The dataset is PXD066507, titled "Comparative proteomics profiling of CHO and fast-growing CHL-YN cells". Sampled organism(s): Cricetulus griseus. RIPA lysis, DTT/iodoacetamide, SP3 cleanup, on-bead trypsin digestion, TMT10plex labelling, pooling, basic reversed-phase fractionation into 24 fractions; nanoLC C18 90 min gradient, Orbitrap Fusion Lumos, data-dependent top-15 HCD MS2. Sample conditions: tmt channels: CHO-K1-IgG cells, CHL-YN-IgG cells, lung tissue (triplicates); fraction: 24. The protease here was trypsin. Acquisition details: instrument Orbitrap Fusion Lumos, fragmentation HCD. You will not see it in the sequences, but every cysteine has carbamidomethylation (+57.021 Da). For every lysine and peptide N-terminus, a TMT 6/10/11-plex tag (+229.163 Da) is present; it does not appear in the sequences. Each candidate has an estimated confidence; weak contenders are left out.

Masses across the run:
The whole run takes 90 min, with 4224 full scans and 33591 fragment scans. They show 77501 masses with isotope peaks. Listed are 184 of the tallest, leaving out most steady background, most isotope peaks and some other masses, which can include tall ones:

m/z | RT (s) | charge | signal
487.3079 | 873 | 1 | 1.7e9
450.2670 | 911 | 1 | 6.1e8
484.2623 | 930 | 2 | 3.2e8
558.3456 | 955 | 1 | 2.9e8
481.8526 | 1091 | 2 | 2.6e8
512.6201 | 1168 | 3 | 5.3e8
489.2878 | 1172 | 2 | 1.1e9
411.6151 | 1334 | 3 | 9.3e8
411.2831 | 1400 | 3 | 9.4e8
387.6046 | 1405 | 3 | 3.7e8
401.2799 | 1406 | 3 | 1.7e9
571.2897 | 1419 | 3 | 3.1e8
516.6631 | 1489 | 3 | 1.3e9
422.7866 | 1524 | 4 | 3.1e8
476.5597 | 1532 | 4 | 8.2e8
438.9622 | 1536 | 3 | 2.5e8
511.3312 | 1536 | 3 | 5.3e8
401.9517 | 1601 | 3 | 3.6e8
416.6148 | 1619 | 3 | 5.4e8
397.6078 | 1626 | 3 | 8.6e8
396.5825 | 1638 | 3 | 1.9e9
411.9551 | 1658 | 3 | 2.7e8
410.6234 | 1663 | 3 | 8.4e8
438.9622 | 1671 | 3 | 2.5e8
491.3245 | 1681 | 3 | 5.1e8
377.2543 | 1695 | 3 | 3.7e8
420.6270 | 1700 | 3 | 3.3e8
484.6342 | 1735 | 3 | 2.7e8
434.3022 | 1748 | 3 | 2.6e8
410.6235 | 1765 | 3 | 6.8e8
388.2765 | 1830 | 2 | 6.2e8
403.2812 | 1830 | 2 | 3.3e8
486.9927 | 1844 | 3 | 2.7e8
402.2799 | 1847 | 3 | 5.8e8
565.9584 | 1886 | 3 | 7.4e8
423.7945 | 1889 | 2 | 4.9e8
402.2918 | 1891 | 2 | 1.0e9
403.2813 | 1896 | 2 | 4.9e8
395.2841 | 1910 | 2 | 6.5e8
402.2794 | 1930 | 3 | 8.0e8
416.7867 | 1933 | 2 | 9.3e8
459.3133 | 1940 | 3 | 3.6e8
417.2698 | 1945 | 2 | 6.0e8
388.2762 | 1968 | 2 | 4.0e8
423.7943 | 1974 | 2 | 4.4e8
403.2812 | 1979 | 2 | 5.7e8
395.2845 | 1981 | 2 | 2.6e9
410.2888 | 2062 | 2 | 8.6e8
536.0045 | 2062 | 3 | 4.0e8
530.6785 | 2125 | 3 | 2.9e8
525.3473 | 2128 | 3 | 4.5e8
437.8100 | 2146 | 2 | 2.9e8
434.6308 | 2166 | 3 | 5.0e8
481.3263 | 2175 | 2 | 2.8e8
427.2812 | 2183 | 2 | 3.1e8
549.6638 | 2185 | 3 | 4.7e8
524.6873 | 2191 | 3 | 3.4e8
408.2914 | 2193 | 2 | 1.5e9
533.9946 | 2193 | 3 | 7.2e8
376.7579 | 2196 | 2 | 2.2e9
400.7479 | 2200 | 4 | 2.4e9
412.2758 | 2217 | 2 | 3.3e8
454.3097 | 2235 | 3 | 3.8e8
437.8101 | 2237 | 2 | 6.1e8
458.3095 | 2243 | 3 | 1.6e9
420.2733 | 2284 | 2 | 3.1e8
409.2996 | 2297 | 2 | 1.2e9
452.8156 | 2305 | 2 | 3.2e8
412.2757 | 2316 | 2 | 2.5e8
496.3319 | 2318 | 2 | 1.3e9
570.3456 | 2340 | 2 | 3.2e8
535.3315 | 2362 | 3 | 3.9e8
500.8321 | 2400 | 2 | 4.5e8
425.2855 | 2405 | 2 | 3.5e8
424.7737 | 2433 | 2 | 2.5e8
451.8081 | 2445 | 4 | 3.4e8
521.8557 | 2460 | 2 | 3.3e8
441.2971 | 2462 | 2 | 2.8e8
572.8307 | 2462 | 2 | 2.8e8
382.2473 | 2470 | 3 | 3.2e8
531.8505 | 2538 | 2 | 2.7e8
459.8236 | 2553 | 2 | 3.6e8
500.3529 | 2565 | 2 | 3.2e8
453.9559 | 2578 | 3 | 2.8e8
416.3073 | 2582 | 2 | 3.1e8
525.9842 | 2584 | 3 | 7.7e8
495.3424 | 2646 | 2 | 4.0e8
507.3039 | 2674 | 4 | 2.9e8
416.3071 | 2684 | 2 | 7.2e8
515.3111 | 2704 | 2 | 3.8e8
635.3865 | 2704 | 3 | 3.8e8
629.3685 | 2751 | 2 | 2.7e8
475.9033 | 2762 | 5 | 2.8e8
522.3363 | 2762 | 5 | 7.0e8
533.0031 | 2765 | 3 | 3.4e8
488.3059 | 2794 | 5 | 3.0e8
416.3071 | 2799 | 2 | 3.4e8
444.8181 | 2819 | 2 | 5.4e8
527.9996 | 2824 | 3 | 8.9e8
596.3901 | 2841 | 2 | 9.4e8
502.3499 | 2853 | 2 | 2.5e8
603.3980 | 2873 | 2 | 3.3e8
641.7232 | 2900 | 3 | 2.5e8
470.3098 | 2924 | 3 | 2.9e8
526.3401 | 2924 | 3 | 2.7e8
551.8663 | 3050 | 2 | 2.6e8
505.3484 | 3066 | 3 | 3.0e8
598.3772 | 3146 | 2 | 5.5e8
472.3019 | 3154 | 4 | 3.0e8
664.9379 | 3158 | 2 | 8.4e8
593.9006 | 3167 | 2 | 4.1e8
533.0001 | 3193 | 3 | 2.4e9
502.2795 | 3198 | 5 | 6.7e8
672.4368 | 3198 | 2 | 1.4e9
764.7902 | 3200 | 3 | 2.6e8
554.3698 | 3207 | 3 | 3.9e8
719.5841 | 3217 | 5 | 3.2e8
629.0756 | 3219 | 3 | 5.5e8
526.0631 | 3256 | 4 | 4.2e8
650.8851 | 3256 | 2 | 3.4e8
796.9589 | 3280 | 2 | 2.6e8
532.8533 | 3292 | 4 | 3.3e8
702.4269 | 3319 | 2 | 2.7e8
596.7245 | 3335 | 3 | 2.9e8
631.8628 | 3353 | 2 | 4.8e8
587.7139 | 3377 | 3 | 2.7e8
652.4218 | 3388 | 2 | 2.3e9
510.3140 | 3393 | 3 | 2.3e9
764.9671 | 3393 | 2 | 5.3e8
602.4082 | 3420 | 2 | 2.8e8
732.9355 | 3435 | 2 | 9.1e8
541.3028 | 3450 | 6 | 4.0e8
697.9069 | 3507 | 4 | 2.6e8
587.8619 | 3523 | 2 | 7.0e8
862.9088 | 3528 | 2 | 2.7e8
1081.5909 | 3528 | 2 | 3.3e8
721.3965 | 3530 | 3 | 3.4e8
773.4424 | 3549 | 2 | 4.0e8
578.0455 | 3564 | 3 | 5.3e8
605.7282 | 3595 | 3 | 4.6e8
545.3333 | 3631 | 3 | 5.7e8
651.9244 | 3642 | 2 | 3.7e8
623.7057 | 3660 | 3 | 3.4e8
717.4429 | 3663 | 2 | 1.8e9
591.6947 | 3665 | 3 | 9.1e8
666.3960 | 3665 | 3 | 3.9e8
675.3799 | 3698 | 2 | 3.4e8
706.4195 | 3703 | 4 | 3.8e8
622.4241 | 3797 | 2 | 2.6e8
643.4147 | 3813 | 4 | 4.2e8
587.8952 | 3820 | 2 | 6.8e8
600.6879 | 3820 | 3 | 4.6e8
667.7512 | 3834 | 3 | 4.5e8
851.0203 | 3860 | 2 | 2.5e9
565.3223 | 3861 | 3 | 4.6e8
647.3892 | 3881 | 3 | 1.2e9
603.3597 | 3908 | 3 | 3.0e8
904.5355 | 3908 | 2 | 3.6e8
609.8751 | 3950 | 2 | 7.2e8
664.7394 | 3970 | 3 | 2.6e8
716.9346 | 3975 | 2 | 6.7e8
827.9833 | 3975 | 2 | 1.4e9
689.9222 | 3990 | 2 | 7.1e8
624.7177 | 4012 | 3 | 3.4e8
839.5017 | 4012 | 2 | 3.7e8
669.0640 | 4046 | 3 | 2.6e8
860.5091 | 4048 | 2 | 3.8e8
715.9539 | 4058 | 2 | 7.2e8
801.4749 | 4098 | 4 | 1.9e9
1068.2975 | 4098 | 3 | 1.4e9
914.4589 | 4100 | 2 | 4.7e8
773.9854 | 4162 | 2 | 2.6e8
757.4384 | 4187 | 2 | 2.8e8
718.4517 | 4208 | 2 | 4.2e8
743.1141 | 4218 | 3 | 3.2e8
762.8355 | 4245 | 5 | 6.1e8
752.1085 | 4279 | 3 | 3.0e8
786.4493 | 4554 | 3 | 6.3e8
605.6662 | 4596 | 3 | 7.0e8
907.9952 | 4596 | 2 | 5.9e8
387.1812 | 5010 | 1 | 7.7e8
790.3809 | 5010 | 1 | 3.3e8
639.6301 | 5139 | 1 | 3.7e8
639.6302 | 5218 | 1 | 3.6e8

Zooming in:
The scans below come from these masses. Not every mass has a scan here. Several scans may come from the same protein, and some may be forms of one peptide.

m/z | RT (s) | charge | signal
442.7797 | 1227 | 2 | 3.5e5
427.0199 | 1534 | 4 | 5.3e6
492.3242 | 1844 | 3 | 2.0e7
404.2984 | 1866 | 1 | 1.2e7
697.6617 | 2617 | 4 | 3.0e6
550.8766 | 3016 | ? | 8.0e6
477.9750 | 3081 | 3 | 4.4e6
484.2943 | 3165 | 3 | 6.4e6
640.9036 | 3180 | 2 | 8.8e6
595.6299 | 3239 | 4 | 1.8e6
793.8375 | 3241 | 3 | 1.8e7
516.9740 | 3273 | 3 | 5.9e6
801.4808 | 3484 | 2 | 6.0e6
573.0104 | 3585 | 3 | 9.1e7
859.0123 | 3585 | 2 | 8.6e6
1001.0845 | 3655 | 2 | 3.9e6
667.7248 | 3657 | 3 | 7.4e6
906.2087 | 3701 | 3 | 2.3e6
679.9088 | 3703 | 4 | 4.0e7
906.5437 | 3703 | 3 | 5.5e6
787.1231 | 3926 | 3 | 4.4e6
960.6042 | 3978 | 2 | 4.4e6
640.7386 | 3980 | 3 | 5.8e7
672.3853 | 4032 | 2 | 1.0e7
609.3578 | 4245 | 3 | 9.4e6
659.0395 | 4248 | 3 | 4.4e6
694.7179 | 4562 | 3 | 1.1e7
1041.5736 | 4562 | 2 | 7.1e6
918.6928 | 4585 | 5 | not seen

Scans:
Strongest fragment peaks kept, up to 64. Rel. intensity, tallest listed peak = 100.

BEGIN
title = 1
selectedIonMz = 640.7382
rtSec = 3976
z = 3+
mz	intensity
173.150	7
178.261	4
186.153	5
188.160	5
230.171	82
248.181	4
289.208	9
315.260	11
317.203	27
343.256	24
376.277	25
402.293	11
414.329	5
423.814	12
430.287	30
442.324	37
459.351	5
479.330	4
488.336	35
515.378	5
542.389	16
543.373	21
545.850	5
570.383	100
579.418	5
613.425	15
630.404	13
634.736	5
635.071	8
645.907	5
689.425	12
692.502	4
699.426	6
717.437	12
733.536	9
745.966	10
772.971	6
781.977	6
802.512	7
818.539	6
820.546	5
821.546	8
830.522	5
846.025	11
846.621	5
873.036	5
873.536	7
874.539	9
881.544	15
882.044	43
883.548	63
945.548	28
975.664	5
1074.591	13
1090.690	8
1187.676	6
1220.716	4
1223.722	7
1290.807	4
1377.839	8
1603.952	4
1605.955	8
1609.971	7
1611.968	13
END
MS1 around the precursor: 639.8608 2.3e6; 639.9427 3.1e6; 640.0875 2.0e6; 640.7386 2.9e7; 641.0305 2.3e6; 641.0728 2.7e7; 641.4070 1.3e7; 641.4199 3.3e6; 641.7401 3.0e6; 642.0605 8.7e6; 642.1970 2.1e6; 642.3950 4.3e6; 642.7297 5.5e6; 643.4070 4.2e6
Fragment ions: 376.277 = y1 +K, 733.536 = y2 +K, 846.621 = y3 +L, 423.814 = y3^2, 975.664 = y4 +E, 488.336 = y4^2, 1090.690 = y5 +D, 545.850 = y5^2, 1290.807 = y7 +SL, 645.907 = y7^2, 1377.839 = y8 +S, 689.425 = y8^2, 745.966 = y9^2 +L, 802.512 = y10^2 +L, 317.203 = b1 +S, 430.287 = b2 +L, 543.373 = b3 +L, 630.404 = b4 +S, 717.437 = b5 +S, 830.522 = b6 +L, 945.548 = b7 +D, 1074.591 = b8 +E, 1187.676 = b9 +L, 772.971 = b10^2 +K, 479.330 = y4-H2O^2, 699.426 = b5-H2O, 289.208 = a1, 402.293 = a2, 515.378 = a3, 634.736 = precursor-H2O^3, 635.071 = precursor-NH3^3, 230.171 = tag ion
Peptide: SLLSSLDELKK
ID confidence: 99%
From: Programmed cell death 6-interacting protein (Pdcd6ip, A0A9J7FXQ8)

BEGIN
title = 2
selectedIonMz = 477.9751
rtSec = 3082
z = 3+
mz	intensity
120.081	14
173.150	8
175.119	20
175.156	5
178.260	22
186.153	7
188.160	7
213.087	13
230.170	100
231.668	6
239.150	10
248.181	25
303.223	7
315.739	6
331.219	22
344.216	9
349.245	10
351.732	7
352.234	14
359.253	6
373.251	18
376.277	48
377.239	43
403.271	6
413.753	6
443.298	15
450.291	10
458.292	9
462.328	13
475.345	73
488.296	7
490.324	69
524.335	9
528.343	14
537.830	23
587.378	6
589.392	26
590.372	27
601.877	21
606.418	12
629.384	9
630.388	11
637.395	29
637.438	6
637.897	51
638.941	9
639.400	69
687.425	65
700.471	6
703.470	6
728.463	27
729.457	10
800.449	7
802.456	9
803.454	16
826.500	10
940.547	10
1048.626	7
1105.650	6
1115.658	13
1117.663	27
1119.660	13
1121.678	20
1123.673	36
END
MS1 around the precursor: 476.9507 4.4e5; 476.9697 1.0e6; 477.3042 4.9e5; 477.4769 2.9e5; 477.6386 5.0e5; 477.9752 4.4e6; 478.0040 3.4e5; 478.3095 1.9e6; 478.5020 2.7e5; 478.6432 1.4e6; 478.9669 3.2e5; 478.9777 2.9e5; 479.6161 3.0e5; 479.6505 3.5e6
Fragment ions: 376.277 = y1 +K, 475.345 = y2 +V, 590.372 = y3 +D, 687.425 = y4 +P, 344.216 = y4^2, 528.343 = y7^2 +IVR, 377.239 = b1 +F, 490.324 = b2 +I, 589.392 = b3 +V, 373.251 = b4^2 +R, 359.253 = y1-NH3, 826.500 = y5-NH3, 413.753 = y5-NH3^2, 728.463 = b4-NH3, 940.547 = b6-NH3, 349.245 = a1, 462.328 = a2, 120.081 = immonium F, 230.170 = tag ion
Peptide: FIVRPDVK
ID confidence: 99%
From: Tubulin-specific chaperone D (Tbcd, A0A9J7GD53)

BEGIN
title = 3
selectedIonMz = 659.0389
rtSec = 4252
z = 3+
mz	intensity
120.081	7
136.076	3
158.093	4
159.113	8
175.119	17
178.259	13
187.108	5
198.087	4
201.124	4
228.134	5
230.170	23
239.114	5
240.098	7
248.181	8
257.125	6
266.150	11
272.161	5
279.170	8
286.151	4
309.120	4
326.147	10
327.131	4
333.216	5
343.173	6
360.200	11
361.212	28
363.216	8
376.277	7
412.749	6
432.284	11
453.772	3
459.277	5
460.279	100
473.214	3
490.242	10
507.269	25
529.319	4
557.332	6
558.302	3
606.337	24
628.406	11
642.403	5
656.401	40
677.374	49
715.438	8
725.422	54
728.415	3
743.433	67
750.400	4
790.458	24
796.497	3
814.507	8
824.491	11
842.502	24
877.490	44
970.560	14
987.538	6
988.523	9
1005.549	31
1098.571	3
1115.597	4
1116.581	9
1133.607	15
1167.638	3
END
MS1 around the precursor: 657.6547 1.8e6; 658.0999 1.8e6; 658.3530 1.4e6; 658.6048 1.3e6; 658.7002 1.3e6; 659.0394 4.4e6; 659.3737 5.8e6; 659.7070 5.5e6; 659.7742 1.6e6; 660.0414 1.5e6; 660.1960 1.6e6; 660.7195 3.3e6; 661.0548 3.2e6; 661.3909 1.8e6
Fragment ions: 175.119 = y1 +R, 360.200 = y3 +GQ, 507.269 = y4 +F, 606.337 = y5 +V, 677.374 = y6 +A, 790.458 = y7 +L, 877.490 = y8 +S, 1005.549 = y9 +Q, 1133.607 = y10 +Q, 361.212 = b1 +M, 460.279 = b2 +V, 557.332 = b3 +P, 656.401 = b4 +V, 743.433 = b5 +S, 842.502 = b6 +V, 970.560 = b7 +Q, 158.093 = y1-NH3, 286.151 = y2-NH3, 343.173 = y3-NH3, 490.242 = y4-NH3, 987.538 = y9-H2O, 988.523 = y9-NH3, 1115.597 = y10-H2O, 1116.581 = y10-NH3, 558.302 = y10-H2O^2, 725.422 = b5-H2O, 824.491 = b6-H2O, 1167.638 = b9-H2O, 333.216 = a1, 432.284 = a2, 628.406 = a4, 715.438 = a5, 814.507 = a6, 159.113 = VS-CO internal, 187.108 = VS internal, 201.124 = SL internal, 228.134 = VQ internal, 257.125 = QQ internal, 272.161 = SLA internal, 120.081 = immonium F, 230.170 = tag ion
Peptide: MVPVSVQQSLAVFGQR
ID confidence: 99%
From: Programmed cell death 6-interacting protein (Pdcd6ip, A0A9J7FXQ8)

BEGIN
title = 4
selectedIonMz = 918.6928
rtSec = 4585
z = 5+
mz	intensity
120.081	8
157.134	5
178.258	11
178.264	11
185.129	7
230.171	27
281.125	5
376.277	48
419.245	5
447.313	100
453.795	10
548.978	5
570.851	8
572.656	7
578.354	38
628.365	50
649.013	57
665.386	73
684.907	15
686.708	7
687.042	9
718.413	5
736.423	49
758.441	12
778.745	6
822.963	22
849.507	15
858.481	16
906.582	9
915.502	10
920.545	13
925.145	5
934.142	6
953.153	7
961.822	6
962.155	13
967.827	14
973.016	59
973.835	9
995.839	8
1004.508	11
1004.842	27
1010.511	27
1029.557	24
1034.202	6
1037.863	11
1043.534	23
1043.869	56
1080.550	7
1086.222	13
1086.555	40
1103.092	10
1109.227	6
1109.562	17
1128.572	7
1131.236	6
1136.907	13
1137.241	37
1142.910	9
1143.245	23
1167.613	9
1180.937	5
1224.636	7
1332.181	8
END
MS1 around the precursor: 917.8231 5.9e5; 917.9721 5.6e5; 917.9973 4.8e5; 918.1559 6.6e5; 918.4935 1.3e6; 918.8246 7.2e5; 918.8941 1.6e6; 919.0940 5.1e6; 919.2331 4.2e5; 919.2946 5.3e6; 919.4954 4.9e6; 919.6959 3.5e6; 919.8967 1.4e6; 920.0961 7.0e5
Fragment ions: none made
Peptide: not identified
Several fragments fit a peptide of similar m/z: YGVKPHDIFEANDLFENTNHTQVQSTLLALASMAK, charge 5, m/z 918.89; its peaks: 376.277 = y1, 447.313 = y2, 578.354 = y3, 665.386 = y4, 736.423 = y5, 849.507 = y6, 906.582 = b4, 920.545 = y7

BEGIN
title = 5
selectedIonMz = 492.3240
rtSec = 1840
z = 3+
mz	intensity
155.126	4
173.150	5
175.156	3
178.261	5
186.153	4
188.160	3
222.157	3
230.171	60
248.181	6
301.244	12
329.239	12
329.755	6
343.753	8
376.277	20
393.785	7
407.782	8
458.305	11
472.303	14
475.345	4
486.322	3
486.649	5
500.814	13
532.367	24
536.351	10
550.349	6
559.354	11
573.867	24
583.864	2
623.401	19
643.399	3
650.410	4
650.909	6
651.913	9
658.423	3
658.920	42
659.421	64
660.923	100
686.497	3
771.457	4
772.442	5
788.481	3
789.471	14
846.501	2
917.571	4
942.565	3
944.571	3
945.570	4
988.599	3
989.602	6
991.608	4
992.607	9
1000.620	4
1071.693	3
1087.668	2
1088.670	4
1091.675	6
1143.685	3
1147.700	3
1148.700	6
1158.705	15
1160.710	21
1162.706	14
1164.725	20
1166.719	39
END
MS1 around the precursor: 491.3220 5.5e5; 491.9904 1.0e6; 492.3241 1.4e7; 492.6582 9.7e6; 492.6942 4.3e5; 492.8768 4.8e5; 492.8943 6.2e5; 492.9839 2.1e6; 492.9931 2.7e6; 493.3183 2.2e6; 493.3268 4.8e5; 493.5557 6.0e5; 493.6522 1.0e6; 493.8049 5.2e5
Fragment ions: 376.277 = y1 +K, 475.345 = y2 +V, 532.367 = y3 +G, 789.471 = y5 +QE, 573.867 = y6^2 +K, 329.239 = b1 +V, 686.497 = b2 +K, 343.753 = b2^2, 407.782 = b3^2 +Q, 472.303 = b4^2 +E, 1000.620 = b5 +G, 500.814 = b5^2, 550.349 = b6^2 +V, 643.399 = y4-H2O, 771.457 = y5-H2O, 772.442 = y5-NH3, 301.244 = a1, 486.322 = precursor-H2O^3, 486.649 = precursor-NH3^3, 230.171 = tag ion
Peptide: VKQEGVK
ID confidence: 99%
From: Apoptosis-inducing factor 1, mitochondrial (H671_xg19977, A0A061HZ30)

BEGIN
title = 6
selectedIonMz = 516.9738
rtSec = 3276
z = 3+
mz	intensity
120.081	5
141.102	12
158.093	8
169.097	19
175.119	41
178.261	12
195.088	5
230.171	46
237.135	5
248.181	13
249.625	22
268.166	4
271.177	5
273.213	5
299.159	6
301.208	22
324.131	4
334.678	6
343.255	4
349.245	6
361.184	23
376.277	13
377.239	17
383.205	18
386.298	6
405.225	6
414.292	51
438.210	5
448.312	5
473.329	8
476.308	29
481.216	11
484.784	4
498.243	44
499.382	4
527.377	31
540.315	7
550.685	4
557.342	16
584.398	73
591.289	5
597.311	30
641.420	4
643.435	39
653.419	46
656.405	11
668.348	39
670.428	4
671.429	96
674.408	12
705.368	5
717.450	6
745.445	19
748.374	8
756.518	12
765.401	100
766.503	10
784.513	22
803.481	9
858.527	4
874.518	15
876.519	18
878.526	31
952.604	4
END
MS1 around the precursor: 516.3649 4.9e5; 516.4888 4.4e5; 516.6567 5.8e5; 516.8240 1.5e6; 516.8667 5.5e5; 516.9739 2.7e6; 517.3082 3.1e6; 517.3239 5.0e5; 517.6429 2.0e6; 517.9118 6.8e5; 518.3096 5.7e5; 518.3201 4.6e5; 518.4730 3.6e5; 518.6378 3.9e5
Fragment ions: 175.119 = y1 +R, 361.184 = y3 +GE, 498.243 = y4 +H, 249.625 = y4^2, 597.311 = y5 +V, 299.159 = y5^2, 668.348 = y6 +A, 334.678 = y6^2, 765.401 = y7 +P, 383.205 = y7^2, 301.208 = b1 +A, 414.292 = b2 +L, 527.377 = b3 +L, 584.398 = b4 +G, 671.429 = b5 +S, 784.513 = b6 +L, 952.604 = b8 +PA, 158.093 = y1-NH3, 481.216 = y4-NH3, 748.374 = y7-NH3, 653.419 = b5-H2O, 766.503 = b6-H2O, 273.213 = a1, 386.298 = a2, 499.382 = a3, 643.435 = a5, 756.518 = a6, 141.102 = PA-CO internal, 169.097 = PA internal, 195.088 = HG internal, 237.135 = VH internal, 268.166 = PAV internal, 324.131 = HGE internal, 405.225 = PAVH internal, 591.289 = PAVHGE internal, 230.171 = tag ion
Peptide: ALLGSLPAVHGER
ID confidence: 99%
From: Tubulin-specific chaperone D (Tbcd, A0A9J7GD53)

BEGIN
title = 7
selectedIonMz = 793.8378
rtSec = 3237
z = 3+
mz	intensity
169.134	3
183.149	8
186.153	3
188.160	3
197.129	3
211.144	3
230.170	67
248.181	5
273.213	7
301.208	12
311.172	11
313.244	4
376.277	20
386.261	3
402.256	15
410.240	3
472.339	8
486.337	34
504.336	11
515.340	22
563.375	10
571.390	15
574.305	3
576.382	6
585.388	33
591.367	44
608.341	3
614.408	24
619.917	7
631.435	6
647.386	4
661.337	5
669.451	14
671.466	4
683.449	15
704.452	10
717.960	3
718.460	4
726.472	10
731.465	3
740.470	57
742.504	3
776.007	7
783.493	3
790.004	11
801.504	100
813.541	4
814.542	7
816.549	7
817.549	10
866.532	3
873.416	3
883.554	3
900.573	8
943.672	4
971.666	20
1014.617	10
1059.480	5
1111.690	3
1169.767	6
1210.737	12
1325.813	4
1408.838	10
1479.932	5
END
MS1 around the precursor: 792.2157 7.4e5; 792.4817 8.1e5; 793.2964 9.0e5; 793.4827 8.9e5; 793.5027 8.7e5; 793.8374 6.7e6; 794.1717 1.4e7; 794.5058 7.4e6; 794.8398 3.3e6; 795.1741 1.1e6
Fragment ions: 376.277 = y1 +K, 504.336 = y2 +Q, 591.367 = y3 +S, 704.452 = y4 +I, 801.504 = y5 +P, 900.573 = y6 +V, 1014.617 = y7 +N, 1210.737 = y9 +PV, 1408.838 = y11 +PT, 883.554 = y12^2 +K, 301.208 = b1 +A, 402.256 = b2 +T, 515.340 = b3 +L, 614.408 = b4 +V, 971.666 = b5 +K, 486.337 = b5^2, 1169.767 = b7 +PT, 585.388 = b7^2, 683.449 = b9^2 +PV, 1479.932 = b10 +N, 740.470 = b10^2, 790.004 = b11^2 +V, 783.493 = y5-H2O, 647.386 = y10-H2O^2, 576.382 = b7-H2O^2, 731.465 = b10-H2O^2, 273.213 = a1, 943.672 = a5, 169.134 = PV-CO internal, 183.149 = PI-CO internal, 197.129 = PV internal, 211.144 = PI internal, 311.172 = PVN internal, 410.240 = PVNV internal, 608.341 = PTPVNV internal, 671.466 = TLVK internal, 230.170 = tag ion
Peptide: ATLVKPTPVNVPISQK
ID confidence: 99%
From: Programmed cell death 6-interacting protein (Pdcd6ip, A0A9J7FXQ8)

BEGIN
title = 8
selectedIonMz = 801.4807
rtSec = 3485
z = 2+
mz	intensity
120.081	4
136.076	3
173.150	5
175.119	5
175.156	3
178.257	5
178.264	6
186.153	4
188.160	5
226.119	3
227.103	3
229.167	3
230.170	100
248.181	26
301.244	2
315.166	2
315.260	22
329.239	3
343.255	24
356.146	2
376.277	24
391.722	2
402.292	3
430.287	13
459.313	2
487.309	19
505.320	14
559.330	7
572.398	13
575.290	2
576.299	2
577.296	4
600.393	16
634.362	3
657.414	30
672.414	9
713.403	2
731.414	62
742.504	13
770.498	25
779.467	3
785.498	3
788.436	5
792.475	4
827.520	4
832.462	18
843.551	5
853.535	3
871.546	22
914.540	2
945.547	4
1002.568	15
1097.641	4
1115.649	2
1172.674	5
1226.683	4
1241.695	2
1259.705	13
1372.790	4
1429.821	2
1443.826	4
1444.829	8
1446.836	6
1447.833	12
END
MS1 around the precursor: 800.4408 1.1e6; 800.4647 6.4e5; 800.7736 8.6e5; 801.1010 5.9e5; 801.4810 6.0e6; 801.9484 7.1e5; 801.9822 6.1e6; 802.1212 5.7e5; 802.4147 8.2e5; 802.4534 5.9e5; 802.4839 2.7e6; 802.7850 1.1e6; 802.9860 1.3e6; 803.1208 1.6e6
Fragment ions: 376.277 = y1 +K, 505.320 = y2 +E, 634.362 = y3 +E, 731.414 = y4 +P, 832.462 = y5 +T, 945.547 = y6 +L, 1002.568 = y7 +G, 1115.649 = y8 +L, 1172.674 = y9 +G, 1259.705 = y10 +S, 343.255 = b1 +I, 430.287 = b2 +S, 487.309 = b3 +G, 600.393 = b4 +L, 657.414 = b5 +G, 770.498 = b6 +L, 871.546 = b7 +T, 1097.641 = b9 +PE, 1226.683 = b10 +E, 713.403 = y4-H2O, 1241.695 = y10-H2O, 853.535 = b7-H2O, 315.260 = a1, 402.292 = a2, 459.313 = a3, 572.398 = a4, 742.504 = a6, 843.551 = a7, 792.475 = precursor-H2O^2, 227.103 = PE internal, 315.166 = SGLG internal, 356.146 = PEE internal, 230.170 = tag ion
Peptide: ISGLGLTPEEK
ID confidence: 99%
From: Apoptosis-inducing factor 1, mitochondrial (H671_xg19977, A0A061HZ30)

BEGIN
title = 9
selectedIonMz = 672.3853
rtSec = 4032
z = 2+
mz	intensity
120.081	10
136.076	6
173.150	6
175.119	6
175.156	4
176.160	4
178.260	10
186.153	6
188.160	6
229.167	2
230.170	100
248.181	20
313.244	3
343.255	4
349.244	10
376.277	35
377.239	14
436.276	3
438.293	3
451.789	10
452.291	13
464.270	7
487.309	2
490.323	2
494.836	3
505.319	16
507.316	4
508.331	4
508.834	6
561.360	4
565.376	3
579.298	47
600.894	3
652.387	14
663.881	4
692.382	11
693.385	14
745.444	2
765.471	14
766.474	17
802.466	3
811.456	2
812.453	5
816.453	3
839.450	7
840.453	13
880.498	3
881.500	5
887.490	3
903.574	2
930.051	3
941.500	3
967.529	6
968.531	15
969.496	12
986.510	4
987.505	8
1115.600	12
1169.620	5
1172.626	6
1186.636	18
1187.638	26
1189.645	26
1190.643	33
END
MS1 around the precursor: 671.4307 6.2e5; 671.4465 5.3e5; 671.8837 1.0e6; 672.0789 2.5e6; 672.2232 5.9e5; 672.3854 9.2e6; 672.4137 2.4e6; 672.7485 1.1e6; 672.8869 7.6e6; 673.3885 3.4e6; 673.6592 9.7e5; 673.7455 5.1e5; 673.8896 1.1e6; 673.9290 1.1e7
Fragment ions: 376.277 = y1 +K, 505.319 = y2 +E, 652.387 = y3 +F, 765.471 = y4 +L, 880.498 = y5 +D, 967.529 = y6 +S, 377.239 = b1 +F, 464.270 = b2 +S, 579.298 = b3 +D, 692.382 = b4 +L, 839.450 = b5 +F, 487.309 = y2-H2O, 349.244 = a1, 436.276 = a2, 811.456 = a5, 120.081 = immonium F, 230.170 = tag ion
Peptide: FSDLFEK
ID confidence: 99%
From: Programmed cell death 6-interacting protein (Pdcd6ip, A0A9J7FXQ8)

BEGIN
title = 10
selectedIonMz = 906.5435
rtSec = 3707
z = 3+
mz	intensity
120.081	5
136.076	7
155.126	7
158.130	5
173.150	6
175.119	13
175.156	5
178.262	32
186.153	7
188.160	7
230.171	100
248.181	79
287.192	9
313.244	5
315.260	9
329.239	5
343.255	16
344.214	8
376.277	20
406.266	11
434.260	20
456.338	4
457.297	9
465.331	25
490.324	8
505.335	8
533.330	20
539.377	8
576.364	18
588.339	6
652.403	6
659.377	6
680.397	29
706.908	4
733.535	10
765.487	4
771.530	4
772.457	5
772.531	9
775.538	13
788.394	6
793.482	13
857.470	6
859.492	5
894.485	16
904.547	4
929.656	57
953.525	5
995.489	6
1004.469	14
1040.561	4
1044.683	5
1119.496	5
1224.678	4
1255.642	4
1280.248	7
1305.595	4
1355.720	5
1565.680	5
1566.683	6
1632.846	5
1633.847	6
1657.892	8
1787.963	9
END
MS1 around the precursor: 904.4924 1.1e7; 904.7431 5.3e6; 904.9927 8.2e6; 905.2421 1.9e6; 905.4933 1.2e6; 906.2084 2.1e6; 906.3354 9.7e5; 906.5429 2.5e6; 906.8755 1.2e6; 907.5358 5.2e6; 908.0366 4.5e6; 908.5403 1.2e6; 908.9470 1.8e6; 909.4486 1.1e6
Fragment ions: 376.277 = y1 +K, 733.535 = y2 +K, 929.656 = y4 +PV, 465.331 = y4^2, 1044.683 = y5 +D, 287.192 = b1 +G, 434.260 = b2 +F, 533.330 = b3 +V, 680.397 = b4 +F, 793.482 = b5 +I, 772.457 = b9^2, 1787.963 = b11 +ED, 894.485 = b11^2, 406.266 = a2, 505.335 = a3, 652.403 = a4, 765.487 = a5, 120.081 = immonium F, 136.076 = immonium Y, 230.171 = tag ion
Peptide: GFVFITYKEEDPVKK as its M+1 isotope
ID confidence: 99%
From: Heterogeneous nuclear ribonucleoprotein A/B (Hnrnpab, A0A8C2LKX7)

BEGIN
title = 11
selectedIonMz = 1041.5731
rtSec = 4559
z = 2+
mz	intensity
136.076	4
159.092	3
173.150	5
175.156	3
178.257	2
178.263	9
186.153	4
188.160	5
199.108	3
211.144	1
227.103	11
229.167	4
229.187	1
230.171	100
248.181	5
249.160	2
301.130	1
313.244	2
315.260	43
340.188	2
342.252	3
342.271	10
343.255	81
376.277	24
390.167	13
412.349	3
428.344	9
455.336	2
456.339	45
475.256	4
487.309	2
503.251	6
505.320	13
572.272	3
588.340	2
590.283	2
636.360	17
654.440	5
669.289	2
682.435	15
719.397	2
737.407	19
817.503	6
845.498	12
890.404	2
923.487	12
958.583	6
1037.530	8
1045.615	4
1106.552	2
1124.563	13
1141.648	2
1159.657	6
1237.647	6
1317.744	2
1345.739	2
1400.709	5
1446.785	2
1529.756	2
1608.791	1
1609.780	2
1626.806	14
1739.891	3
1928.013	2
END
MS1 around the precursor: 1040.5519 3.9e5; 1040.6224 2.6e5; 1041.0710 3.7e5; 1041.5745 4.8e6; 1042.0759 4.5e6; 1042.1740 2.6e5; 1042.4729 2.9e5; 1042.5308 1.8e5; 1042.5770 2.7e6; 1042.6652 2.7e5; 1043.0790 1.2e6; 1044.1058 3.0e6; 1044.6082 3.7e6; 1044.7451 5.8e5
Fragment ions: 376.277 = y1 +K, 505.320 = y2 +E, 636.360 = y3 +M, 737.407 = y4 +T, 923.487 = y5 +W, 1037.530 = y6 +N, 1124.563 = y7 +S, 1237.647 = y8 +L, 1400.709 = y9 +Y, 1529.756 = y10 +E, 1626.806 = y11 +P, 1739.891 = y12 +L, 343.255 = b1 +I, 456.339 = b2 +L, 682.435 = b4 +PE, 845.498 = b5 +Y, 958.583 = b6 +L, 1045.615 = b7 +S, 1159.657 = b8 +N, 1345.739 = b9 +W, 1446.785 = b10 +T, 487.309 = y2-H2O, 719.397 = y4-H2O, 1106.552 = y7-H2O, 1608.791 = y11-H2O, 1609.780 = y11-NH3, 1141.648 = b8-H2O, 315.260 = a1, 428.344 = a2, 654.440 = a4, 817.503 = a5, 1317.744 = a9, 199.108 = PE-CO internal, 211.144 = LP internal, 227.103 = PE internal, 301.130 = NW internal, 340.188 = LPE internal, 390.167 = PEY internal, 503.251 = LPEY internal, 590.283 = PEYLS internal, 136.076 = immonium Y, 159.092 = immonium W, 230.171 = tag ion
Peptide: ILPEYLSNWTMEK
ID confidence: 99%
From: Apoptosis-inducing factor 1, mitochondrial (H671_xg19977, A0A061HZ30)

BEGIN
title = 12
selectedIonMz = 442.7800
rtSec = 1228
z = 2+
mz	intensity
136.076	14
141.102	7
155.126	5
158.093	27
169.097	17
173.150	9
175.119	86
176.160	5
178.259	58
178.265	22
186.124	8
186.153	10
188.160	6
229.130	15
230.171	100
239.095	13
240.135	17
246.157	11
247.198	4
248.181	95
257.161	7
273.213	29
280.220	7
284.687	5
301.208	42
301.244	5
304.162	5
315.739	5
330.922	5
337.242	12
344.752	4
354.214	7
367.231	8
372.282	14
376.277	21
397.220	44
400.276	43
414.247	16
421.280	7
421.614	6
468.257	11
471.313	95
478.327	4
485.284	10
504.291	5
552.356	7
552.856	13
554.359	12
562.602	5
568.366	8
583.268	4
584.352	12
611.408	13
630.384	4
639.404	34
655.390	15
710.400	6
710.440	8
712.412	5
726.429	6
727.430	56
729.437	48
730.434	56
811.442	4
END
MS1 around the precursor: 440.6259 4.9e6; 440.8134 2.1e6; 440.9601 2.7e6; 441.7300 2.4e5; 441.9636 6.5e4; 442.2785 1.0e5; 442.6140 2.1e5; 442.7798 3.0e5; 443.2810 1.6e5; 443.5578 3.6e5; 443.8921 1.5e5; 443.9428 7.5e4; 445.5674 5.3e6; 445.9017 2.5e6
Fragment ions: 175.119 = y1 +R, 246.157 = y2 +A, 414.247 = y4 +PA, 485.284 = y5 +A, 584.352 = y6 +V, 301.208 = b1 +A, 400.276 = b2 +V, 471.313 = b3 +A, 568.366 = b4 +P, 639.404 = b5 +A, 710.440 = b6 +A, 158.093 = y1-NH3, 229.130 = y2-NH3, 397.220 = y4-NH3, 468.257 = y5-NH3, 273.213 = a1, 372.282 = a2, 611.408 = a5, 141.102 = AP-CO internal, 169.097 = AP internal, 240.135 = APA internal, 230.171 = tag ion
Peptide: AVAPAAR
ID confidence: 99%
From: LIM/homeobox protein Lhx6 isoform X4 (Lhx6, A0A9J7GAV5)

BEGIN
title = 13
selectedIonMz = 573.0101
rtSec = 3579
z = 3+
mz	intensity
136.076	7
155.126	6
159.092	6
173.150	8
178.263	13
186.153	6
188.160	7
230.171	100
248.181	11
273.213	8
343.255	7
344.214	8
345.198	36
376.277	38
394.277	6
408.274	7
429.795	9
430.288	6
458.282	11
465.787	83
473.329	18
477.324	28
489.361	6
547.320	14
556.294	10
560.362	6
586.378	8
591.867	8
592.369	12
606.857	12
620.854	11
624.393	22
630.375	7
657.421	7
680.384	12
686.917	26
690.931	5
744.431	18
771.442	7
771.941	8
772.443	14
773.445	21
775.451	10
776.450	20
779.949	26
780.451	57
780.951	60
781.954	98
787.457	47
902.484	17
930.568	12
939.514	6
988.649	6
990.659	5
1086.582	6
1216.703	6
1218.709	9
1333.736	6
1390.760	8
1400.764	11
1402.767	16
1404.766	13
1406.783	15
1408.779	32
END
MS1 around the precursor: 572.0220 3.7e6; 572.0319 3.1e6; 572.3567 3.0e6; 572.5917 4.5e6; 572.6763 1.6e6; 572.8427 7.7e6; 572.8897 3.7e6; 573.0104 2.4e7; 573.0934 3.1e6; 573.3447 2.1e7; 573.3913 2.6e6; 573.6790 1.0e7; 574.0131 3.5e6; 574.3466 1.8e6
Fragment ions: 376.277 = y1 +K, 477.324 = y2 +T, 624.393 = y3 +F, 787.457 = y4 +Y, 902.484 = y5 +D, 630.375 = y6^2 +K, 686.917 = y7^2 +L, 345.198 = b1 +D, 458.282 = b2 +L, 408.274 = b3^2 +K, 930.568 = b4 +D, 465.787 = b4^2, 547.320 = b5^2 +Y, 620.854 = b6^2 +F, 430.288 = a2, 586.378 = LKD internal, 136.076 = immonium Y, 230.171 = tag ion
Peptide: DLKDYFTK
ID confidence: 99%
From: Heterogeneous nuclear ribonucleoprotein A/B (Hnrnpab, A0A8C2LKX7)

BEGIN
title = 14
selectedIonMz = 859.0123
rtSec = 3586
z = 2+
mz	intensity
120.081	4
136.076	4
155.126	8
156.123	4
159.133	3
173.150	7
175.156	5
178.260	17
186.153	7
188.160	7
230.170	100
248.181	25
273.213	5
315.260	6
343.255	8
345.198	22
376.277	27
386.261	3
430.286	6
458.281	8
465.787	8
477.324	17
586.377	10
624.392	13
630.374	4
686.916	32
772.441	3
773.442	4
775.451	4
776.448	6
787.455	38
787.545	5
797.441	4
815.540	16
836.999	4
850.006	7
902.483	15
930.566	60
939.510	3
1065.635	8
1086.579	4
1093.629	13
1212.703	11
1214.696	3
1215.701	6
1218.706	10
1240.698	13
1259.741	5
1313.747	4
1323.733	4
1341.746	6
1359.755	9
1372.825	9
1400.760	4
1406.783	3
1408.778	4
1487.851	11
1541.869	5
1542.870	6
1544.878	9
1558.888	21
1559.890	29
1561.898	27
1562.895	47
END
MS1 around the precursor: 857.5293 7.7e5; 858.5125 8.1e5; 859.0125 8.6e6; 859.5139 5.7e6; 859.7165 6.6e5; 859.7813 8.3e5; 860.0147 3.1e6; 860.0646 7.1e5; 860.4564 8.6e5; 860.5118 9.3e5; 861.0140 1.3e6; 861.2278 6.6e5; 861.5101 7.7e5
Same neutral mass as scan 13, in a different charge state and at about the same time. Recurring here: that scan's b4^2, y1, y2, y3, y4, y5, y6^2 and y7^2.
Fragment ions: 376.277 = y1 +K, 477.324 = y2 +T, 624.392 = y3 +F, 787.455 = y4 +Y, 902.483 = y5 +D, 1259.741 = y6 +K, 630.374 = y6^2, 1372.825 = y7 +L, 686.916 = y7^2, 345.198 = b1 +D, 458.281 = b2 +L, 815.540 = b3 +K, 930.566 = b4 +D, 465.787 = b4^2, 1093.629 = b5 +Y, 1240.698 = b6 +F, 1341.746 = b7 +T, 1323.733 = b7-H2O, 430.286 = a2, 787.545 = a3, 1065.635 = a5, 1212.703 = a6, 1313.747 = a7, 850.006 = precursor-H2O^2, 586.377 = LKD internal, 120.081 = immonium F, 136.076 = immonium Y, 230.170 = tag ion
Peptide: DLKDYFTK
ID confidence: 99%
From: Heterogeneous nuclear ribonucleoprotein A/B (Hnrnpab, A0A8C2LKX7)

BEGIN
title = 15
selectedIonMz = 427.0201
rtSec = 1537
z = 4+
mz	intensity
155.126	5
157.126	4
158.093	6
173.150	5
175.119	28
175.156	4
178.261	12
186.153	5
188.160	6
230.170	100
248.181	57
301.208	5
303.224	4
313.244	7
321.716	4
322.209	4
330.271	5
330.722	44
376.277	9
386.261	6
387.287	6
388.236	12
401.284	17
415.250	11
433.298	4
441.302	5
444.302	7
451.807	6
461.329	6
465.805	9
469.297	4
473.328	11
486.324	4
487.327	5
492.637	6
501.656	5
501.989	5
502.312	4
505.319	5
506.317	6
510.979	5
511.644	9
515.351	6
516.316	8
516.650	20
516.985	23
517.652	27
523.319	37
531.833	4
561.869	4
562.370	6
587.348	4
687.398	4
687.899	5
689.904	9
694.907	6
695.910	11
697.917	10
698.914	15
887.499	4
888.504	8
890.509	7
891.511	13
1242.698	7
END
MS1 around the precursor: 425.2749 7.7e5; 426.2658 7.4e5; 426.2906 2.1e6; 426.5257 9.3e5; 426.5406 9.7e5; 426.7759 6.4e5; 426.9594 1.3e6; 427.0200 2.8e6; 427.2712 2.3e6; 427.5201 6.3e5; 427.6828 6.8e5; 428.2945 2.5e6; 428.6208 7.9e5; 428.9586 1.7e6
Fragment ions: 175.119 = y1 +R, 330.722 = y3^2 +QK, 388.236 = y4^2 +D, 444.302 = b2 +TI, 401.284 = b3^2 +K, 465.805 = b4^2 +E, 523.319 = b5^2 +D, 587.348 = b6^2 +Q, 158.093 = y1-NH3, 515.351 = y2-NH3, 322.209 = y3-NH3^2, 303.224 = a1, 230.170 = tag ion
Peptide: TIKEDQKR
ID confidence: 99%
From: Apoptosis-inducing factor 1, mitochondrial (H671_xg19977, A0A061HZ30)

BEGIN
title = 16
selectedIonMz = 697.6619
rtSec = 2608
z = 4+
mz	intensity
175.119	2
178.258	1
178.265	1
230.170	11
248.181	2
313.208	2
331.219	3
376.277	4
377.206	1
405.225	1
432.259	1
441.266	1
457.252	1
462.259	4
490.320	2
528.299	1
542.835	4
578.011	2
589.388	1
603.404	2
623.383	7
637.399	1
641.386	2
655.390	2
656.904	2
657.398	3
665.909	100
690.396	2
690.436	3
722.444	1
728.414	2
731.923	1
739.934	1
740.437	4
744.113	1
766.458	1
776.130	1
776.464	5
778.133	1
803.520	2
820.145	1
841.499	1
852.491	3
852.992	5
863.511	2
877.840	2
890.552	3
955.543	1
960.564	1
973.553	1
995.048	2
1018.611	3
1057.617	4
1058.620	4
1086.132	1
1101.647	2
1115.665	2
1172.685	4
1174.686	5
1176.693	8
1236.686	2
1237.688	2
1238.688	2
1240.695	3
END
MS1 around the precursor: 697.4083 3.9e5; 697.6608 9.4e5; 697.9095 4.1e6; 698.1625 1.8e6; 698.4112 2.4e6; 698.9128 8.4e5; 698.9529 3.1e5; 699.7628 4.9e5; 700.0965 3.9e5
Fragment ions: 175.119 = y1 +R, 457.252 = y4 +PAN, 766.458 = y7 +PVL, 863.511 = y8 +P, 432.259 = y8^2, 960.564 = y9 +P, 1057.617 = y10 +P, 739.934 = y14^2, 852.491 = y16^2 +PQ, 776.130 = y20^3, 331.219 = b1 +T, 462.259 = b2 +M, 542.835 = b6^2, 655.390 = b8^2 +PQ, 230.170 = tag ion, 852.992 = y16^2+i, 1058.620 = y10+i
Peptide: TMPPAKPQPPARPPPPVLPANR
ID confidence: 90%
From: Programmed cell death 6-interacting protein (Pdcd6ip, A0A9J7FXQ8)
Likely interfering peptide: M(+15.99)QSLSLNK, charge 2, m/z 697.91; its peaks: 376.277 = y1, 490.320 = y2, 603.404 = y3, 690.436 = y4, 803.520 = y5, 890.552 = y6, 1018.611 = y7

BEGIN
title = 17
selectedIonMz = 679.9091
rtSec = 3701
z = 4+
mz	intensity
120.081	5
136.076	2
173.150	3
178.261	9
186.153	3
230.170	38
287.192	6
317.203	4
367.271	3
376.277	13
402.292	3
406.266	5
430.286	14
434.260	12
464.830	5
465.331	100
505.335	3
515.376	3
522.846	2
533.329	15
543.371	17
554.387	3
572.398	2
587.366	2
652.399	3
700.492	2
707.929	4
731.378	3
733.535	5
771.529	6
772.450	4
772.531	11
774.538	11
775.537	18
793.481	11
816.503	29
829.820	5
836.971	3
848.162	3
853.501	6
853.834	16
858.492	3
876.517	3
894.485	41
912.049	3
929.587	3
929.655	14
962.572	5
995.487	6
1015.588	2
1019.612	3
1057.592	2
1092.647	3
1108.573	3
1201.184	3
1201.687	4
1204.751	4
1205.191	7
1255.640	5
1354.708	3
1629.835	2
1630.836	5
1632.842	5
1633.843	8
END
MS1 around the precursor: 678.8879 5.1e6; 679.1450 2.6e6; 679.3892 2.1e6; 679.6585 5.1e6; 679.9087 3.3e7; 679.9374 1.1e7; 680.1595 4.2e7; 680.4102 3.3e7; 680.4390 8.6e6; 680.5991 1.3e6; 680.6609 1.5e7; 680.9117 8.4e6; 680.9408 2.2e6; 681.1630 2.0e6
Fragment ions: 376.277 = y1 +K, 733.535 = y2 +K, 367.271 = y2^2, 929.655 = y4 +PV, 465.331 = y4^2, 522.846 = y5^2 +D, 587.366 = y6^2 +E, 912.049 = y9^2 +YKE, 962.572 = y10^2 +T, 1092.647 = y12^2 +FI, 287.192 = b1 +G, 434.260 = b2 +F, 533.329 = b3 +V, 793.481 = b5 +FI, 1057.592 = b7 +TY, 707.929 = b8^2 +K, 772.450 = b9^2 +E, 836.971 = b10^2 +E, 894.485 = b11^2 +D, 876.517 = b6-H2O, 406.266 = a2, 505.335 = a3, 554.387 = PVK internal, 731.378 = KEED internal, 120.081 = immonium F, 136.076 = immonium Y, 230.170 = tag ion
Peptide: GFVFITYKEEDPVKK
ID confidence: 99%
From: Heterogeneous nuclear ribonucleoprotein A/B (Hnrnpab, A0A8C2LKX7)

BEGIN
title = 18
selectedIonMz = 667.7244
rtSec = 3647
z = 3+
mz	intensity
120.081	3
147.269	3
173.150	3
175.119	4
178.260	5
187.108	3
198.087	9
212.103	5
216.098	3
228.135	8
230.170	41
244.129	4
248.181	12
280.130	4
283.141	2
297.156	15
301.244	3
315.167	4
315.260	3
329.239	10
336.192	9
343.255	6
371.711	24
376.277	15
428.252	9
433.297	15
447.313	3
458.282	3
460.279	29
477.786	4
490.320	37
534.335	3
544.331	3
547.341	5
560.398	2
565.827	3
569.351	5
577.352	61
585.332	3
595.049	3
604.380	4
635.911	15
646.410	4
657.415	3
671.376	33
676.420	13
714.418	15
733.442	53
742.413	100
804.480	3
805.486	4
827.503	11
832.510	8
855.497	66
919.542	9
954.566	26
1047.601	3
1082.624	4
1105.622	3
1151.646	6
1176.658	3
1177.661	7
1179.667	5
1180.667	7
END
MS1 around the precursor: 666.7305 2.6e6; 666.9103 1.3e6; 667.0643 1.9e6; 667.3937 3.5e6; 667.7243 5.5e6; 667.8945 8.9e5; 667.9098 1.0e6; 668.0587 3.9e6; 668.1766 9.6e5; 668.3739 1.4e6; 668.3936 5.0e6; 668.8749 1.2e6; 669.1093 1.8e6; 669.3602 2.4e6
Fragment ions: 376.277 = y1 +K, 433.297 = y2 +G, 490.320 = y3 +G, 577.352 = y4 +S, 676.420 = y5 +V, 733.442 = y6 +G, 832.510 = y7 +V, 919.542 = y8 +S, 1047.601 = y9 +Q, 329.239 = b1 +V, 460.279 = b2 +M, 671.376 = b4 +PN, 742.413 = b5 +A, 855.497 = b6 +I, 954.566 = b7 +V, 1082.624 = b8 +Q, 1151.646 = b9-H2O, 301.244 = a1, 714.418 = a5, 827.503 = a6, 187.108 = SV internal, 198.087 = QS-H2O internal, 212.103 = PN internal, 216.098 = QS internal, 228.135 = VQ internal, 244.129 = SVG internal, 283.141 = PNA internal, 297.156 = VQS-H2O internal, 315.167 = VQS internal, 428.252 = IVQS internal, 230.170 = tag ion
Peptide: VMPNAIVQSVGVSGGK
ID confidence: 99%
From: Apoptosis-inducing factor 1, mitochondrial (H671_xg19977, A0A061HZ30)

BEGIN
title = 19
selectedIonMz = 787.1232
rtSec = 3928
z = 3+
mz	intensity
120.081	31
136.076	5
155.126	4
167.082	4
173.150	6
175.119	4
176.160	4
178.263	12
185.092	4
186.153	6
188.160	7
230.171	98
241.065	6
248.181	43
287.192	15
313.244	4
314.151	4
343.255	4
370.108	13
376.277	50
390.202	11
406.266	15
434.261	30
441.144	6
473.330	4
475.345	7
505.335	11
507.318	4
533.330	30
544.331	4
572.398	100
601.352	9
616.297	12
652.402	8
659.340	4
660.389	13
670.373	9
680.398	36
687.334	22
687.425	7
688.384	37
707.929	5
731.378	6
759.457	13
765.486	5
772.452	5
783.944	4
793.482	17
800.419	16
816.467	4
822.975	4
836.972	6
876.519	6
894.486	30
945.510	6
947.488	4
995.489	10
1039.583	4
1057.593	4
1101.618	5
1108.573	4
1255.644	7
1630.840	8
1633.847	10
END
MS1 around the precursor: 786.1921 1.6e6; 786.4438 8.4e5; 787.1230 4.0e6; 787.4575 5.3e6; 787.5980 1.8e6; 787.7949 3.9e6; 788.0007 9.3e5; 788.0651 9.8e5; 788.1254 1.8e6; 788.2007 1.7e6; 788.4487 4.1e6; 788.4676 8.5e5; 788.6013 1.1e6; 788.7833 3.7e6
Compared with scan 17, the neutral mass is about 357.26 Da lighter. Recurring here: scan 17's b3, b5, b7, b8^2, b9^2, b10^2, b11^2 and y1. Moved by the same mass, divided by the ion's charge: scan 17's y4 to 572.398 (y3 here), y10^2 to 783.944 (y9^2 here).
Fragment ions: 376.277 = y1 +K, 475.345 = y2 +V, 572.398 = y3 +P, 687.425 = y4 +D, 816.467 = y5 +E, 945.510 = y6 +E, 783.944 = y9^2 +TYK, 287.192 = b1 +G, 434.261 = b2 +F, 533.330 = b3 +V, 680.398 = b4 +F, 793.482 = b5 +I, 1057.593 = b7 +TY, 707.929 = b8^2 +K, 772.452 = b9^2 +E, 836.972 = b10^2 +E, 894.486 = b11^2 +D, 876.519 = b6-H2O, 1039.583 = b7-H2O, 406.266 = a2, 505.335 = a3, 652.402 = a4, 765.486 = a5, 731.378 = KEED internal, 120.081 = immonium F, 136.076 = immonium Y, 230.171 = tag ion
Peptide: GFVFITYKEEDPVK
ID confidence: 99%
From: Heterogeneous nuclear ribonucleoprotein A/B (Hnrnpab, A0A8C2LKX7)

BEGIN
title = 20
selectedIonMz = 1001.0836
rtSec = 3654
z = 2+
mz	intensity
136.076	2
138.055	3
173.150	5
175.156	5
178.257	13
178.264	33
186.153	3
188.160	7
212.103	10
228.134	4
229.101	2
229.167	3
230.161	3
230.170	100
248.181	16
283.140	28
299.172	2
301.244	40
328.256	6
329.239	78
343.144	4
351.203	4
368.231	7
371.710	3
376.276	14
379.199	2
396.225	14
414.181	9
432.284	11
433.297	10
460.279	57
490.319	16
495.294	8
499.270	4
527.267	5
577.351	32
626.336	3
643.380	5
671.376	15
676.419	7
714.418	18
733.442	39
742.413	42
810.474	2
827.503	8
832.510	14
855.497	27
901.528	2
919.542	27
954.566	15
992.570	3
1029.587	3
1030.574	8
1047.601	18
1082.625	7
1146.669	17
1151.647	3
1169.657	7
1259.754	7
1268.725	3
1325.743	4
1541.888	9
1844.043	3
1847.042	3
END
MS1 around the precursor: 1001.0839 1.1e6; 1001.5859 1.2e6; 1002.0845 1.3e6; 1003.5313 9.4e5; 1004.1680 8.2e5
Same neutral mass as scan 18, at another charge and at about the same time. Recurring here: scan 18's y2, y3, y4, y5, y6, y7, y8 and y9.
Fragment ions: 376.276 = y1 +K, 433.297 = y2 +G, 490.319 = y3 +G, 577.351 = y4 +S, 676.419 = y5 +V, 733.442 = y6 +G, 832.510 = y7 +V, 919.542 = y8 +S, 1047.601 = y9 +Q, 1146.669 = y10 +V, 1259.754 = y11 +I, 1541.888 = y14 +PNA, 329.239 = b1 +V, 460.279 = b2 +M, 671.376 = b4 +PN, 742.413 = b5 +A, 855.497 = b6 +I, 954.566 = b7 +V, 1082.625 = b8 +Q, 1169.657 = b9 +S, 1268.725 = b10 +V, 1325.743 = b11 +G, 901.528 = y8-H2O, 1029.587 = y9-H2O, 1030.574 = y9-NH3, 1151.647 = b9-H2O, 301.244 = a1, 432.284 = a2, 643.380 = a4, 714.418 = a5, 827.503 = a6, 992.570 = precursor-NH3^2, 212.103 = PN internal, 228.134 = VQ internal, 229.101 = MP internal, 283.140 = PNA internal, 299.172 = NAI internal, 343.144 = MPN internal, 396.225 = PNAI internal, 414.181 = MPNA internal, 495.294 = PNAIV internal, 230.170 = tag ion
Peptide: VMPNAIVQSVGVSGGK
ID confidence: 99%
From: Apoptosis-inducing factor 1, mitochondrial (H671_xg19977, A0A061HZ30)

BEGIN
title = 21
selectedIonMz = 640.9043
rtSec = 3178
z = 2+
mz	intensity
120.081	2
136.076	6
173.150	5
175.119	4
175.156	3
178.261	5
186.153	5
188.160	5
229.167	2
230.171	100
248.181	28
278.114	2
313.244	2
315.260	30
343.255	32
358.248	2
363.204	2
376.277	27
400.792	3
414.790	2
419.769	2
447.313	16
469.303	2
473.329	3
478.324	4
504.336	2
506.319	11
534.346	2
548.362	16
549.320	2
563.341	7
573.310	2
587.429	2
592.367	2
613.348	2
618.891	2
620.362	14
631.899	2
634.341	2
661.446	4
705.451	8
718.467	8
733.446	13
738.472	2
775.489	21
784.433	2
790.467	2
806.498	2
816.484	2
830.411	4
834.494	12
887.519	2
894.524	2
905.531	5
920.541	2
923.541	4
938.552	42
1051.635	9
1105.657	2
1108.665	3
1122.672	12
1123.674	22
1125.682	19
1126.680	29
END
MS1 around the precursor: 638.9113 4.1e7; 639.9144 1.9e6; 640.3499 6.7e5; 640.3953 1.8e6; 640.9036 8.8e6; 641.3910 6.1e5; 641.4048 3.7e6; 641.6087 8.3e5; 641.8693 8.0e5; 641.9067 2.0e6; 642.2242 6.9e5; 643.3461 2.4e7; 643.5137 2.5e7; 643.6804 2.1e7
Fragment ions: 376.277 = y1 +K, 447.313 = y2 +A, 548.362 = y3 +T, 661.446 = y4 +L, 718.467 = y5 +G, 775.489 = y6 +G, 938.552 = y7 +Y, 343.255 = b1 +I, 506.319 = b2 +Y, 563.341 = b3 +G, 620.362 = b4 +G, 733.446 = b5 +L, 834.494 = b6 +T, 905.531 = b7 +A, 920.541 = y7-H2O, 816.484 = b6-H2O, 887.519 = b7-H2O, 315.260 = a1, 478.324 = a2, 592.367 = a4, 705.451 = a5, 806.498 = a6, 631.899 = precursor-H2O^2, 278.114 = YGG internal, 136.076 = immonium Y, 230.171 = tag ion
Peptide: IYGGLTAK
ID confidence: 99%
From: Programmed cell death 6-interacting protein (Pdcd6ip, A0A9J7FXQ8)

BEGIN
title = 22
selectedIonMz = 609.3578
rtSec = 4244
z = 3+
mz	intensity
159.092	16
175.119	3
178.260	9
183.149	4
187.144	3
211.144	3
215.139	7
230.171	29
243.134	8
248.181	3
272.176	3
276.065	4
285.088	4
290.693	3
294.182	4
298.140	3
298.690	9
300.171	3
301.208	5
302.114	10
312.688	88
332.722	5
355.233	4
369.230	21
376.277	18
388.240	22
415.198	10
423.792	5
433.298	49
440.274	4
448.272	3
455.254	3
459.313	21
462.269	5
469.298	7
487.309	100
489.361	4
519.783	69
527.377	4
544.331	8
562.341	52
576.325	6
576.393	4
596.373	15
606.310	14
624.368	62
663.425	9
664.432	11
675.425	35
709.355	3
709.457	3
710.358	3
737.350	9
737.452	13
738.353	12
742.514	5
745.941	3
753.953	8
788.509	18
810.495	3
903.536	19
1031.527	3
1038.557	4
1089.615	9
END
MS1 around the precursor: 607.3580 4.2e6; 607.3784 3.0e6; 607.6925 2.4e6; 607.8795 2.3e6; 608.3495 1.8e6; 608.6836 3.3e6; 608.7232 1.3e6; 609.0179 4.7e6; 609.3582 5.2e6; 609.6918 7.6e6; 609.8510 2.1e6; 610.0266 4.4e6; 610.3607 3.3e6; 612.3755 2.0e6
Fragment ions: 376.277 = y1 +K, 433.298 = y2 +G, 562.341 = y3 +E, 675.425 = y4 +L, 788.509 = y5 +L, 903.536 = y6 +D, 1089.615 = y7 +W, 301.208 = b1 +A, 388.240 = b2 +S, 487.309 = b3 +V, 624.368 = b4 +H, 312.688 = b4^2, 737.452 = b5 +L, 369.230 = b5^2, 462.269 = b6^2 +W, 1038.557 = b7 +D, 519.783 = b7^2, 576.325 = b8^2 +L, 544.331 = y3-H2O, 469.298 = b3-H2O, 459.313 = a3, 596.373 = a4, 709.457 = a5, 215.139 = LE-CO internal, 243.134 = LE internal, 272.176 = LW-CO internal, 300.171 = LW internal, 302.114 = WD internal, 415.198 = LWD internal, 159.092 = immonium W, 230.171 = tag ion
Peptide: ASVHLWDLLEGK
ID confidence: 99%
From: Caprin-1 isoform X2 (Caprin1, A0A9J7JVV4)
Likely interfering peptide: DFNMPLTISSLK, charge 3, m/z 608.68; its peaks: 489.361 = y2, 576.393 = y3, 606.310 = b3, 663.425 = y4, 737.350 = b4

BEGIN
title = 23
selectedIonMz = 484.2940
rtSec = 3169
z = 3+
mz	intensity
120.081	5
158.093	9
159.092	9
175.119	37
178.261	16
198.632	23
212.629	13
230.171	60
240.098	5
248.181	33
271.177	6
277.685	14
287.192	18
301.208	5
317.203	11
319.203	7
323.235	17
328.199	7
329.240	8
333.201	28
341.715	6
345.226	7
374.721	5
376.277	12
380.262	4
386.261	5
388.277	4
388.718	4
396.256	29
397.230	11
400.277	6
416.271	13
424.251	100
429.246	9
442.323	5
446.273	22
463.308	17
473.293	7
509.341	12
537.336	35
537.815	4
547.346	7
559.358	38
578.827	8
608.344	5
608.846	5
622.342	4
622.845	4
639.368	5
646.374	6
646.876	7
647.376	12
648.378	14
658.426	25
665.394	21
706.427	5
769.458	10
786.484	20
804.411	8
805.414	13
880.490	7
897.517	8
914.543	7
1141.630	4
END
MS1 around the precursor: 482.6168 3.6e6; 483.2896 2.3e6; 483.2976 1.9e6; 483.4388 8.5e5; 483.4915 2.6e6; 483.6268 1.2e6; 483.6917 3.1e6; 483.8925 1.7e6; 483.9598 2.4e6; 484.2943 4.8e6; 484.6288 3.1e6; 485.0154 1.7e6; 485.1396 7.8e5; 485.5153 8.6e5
Fragment ions: 175.119 = y1 +R, 345.226 = y3 +GL, 446.273 = y4 +T, 559.358 = y5 +L, 658.426 = y6 +V, 786.484 = y7 +Q, 914.543 = y8 +Q, 287.192 = b1 +G, 424.251 = b2 +H, 212.629 = b2^2, 537.336 = b3 +L, 665.394 = b4 +Q, 333.201 = b4^2, 397.230 = b5^2 +Q, 158.093 = y1-NH3, 271.177 = y2-NH3, 328.199 = y3-NH3, 429.246 = y4-NH3, 769.458 = y7-NH3, 897.517 = y8-NH3, 388.718 = b5-NH3^2, 396.256 = a2, 509.341 = a3, 230.171 = tag ion
Peptide: GHLQQVLTGLR
ID confidence: 99%
From: Tubulin-specific chaperone D (Tbcd, A0A9J7GD53)

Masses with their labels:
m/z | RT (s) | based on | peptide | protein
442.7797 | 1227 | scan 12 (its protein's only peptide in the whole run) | AVAPAAR | Lhx6 (rests on one peptide)
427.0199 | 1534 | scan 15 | TIKEDQKR | Apoptosis-inducing factor 1, mitochondrial (A0A061HZ30)
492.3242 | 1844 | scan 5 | VKQEGVK | Apoptosis-inducing factor 1, mitochondrial (A0A061HZ30)
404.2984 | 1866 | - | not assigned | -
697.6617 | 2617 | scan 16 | TMPPAKPQPPARPPPPVLPANR | Pdcd6ip
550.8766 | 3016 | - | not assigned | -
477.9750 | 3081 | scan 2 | FIVRPDVK | Tbcd
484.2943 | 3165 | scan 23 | GHLQQVLTGLR | Tbcd
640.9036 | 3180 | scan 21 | IYGGLTAK | Pdcd6ip
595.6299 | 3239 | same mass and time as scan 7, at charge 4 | ATLVKPTPVNVPISQK | Pdcd6ip
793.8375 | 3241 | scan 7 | ATLVKPTPVNVPISQK | Pdcd6ip
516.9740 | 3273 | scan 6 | ALLGSLPAVHGER | Tbcd
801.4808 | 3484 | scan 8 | ISGLGLTPEEK | Apoptosis-inducing factor 1, mitochondrial (A0A061HZ30)
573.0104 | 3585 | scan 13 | DLKDYFTK | Hnrnpab
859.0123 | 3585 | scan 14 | DLKDYFTK | Hnrnpab
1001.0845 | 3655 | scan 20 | VMPNAIVQSVGVSGGK | Apoptosis-inducing factor 1, mitochondrial (A0A061HZ30)
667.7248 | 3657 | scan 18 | VMPNAIVQSVGVSGGK | Apoptosis-inducing factor 1, mitochondrial (A0A061HZ30)
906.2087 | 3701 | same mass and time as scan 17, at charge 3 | GFVFITYKEEDPVKK | Hnrnpab
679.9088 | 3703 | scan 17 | GFVFITYKEEDPVKK | Hnrnpab
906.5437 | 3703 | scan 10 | GFVFITYKEEDPVKK as its M+1 isotope | Hnrnpab
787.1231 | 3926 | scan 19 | GFVFITYKEEDPVK | Hnrnpab
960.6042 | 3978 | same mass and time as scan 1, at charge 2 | SLLSSLDELKK | Pdcd6ip
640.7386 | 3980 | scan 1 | SLLSSLDELKK | Pdcd6ip
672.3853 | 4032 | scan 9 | FSDLFEK | Pdcd6ip
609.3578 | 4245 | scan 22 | ASVHLWDLLEGK | Caprin1
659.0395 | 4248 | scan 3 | MVPVSVQQSLAVFGQR | Pdcd6ip
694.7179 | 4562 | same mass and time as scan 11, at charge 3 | ILPEYLSNWTMEK | Apoptosis-inducing factor 1, mitochondrial (A0A061HZ30)
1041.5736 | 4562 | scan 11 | ILPEYLSNWTMEK | Apoptosis-inducing factor 1, mitochondrial (A0A061HZ30)
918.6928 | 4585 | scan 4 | not assigned | -

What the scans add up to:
- Scans 1, 3, 7, 9, 16 and 21: 6 peptides of Programmed cell death 6-interacting protein (Pdcd6ip, A0A9J7FXQ8). These scans cover residues 340-378, 559-569, 612-619 and 751-772 of its 872 residues.
- Scans 2, 6 and 23: 3 peptides of Tubulin-specific chaperone D (Tbcd, A0A9J7GD53). These scans cover residues 47-59, 223-230 and 800-810 of its 1205 residues.
- Scans 5, 8, 11, 15, 18 and 20: 5 peptides of Apoptosis-inducing factor 1, mitochondrial (H671_xg19977, A0A061HZ30). These scans cover residues 107-114, 119-129 and 363-398 of its 633 residues.
- Scans 10, 13, 14, 17 and 19: 3 peptides of Heterogeneous nuclear ribonucleoprotein A/B (Hnrnpab, A0A8C2LKX7). These scans cover residues 90-97 and 201-215 of its 334 residues.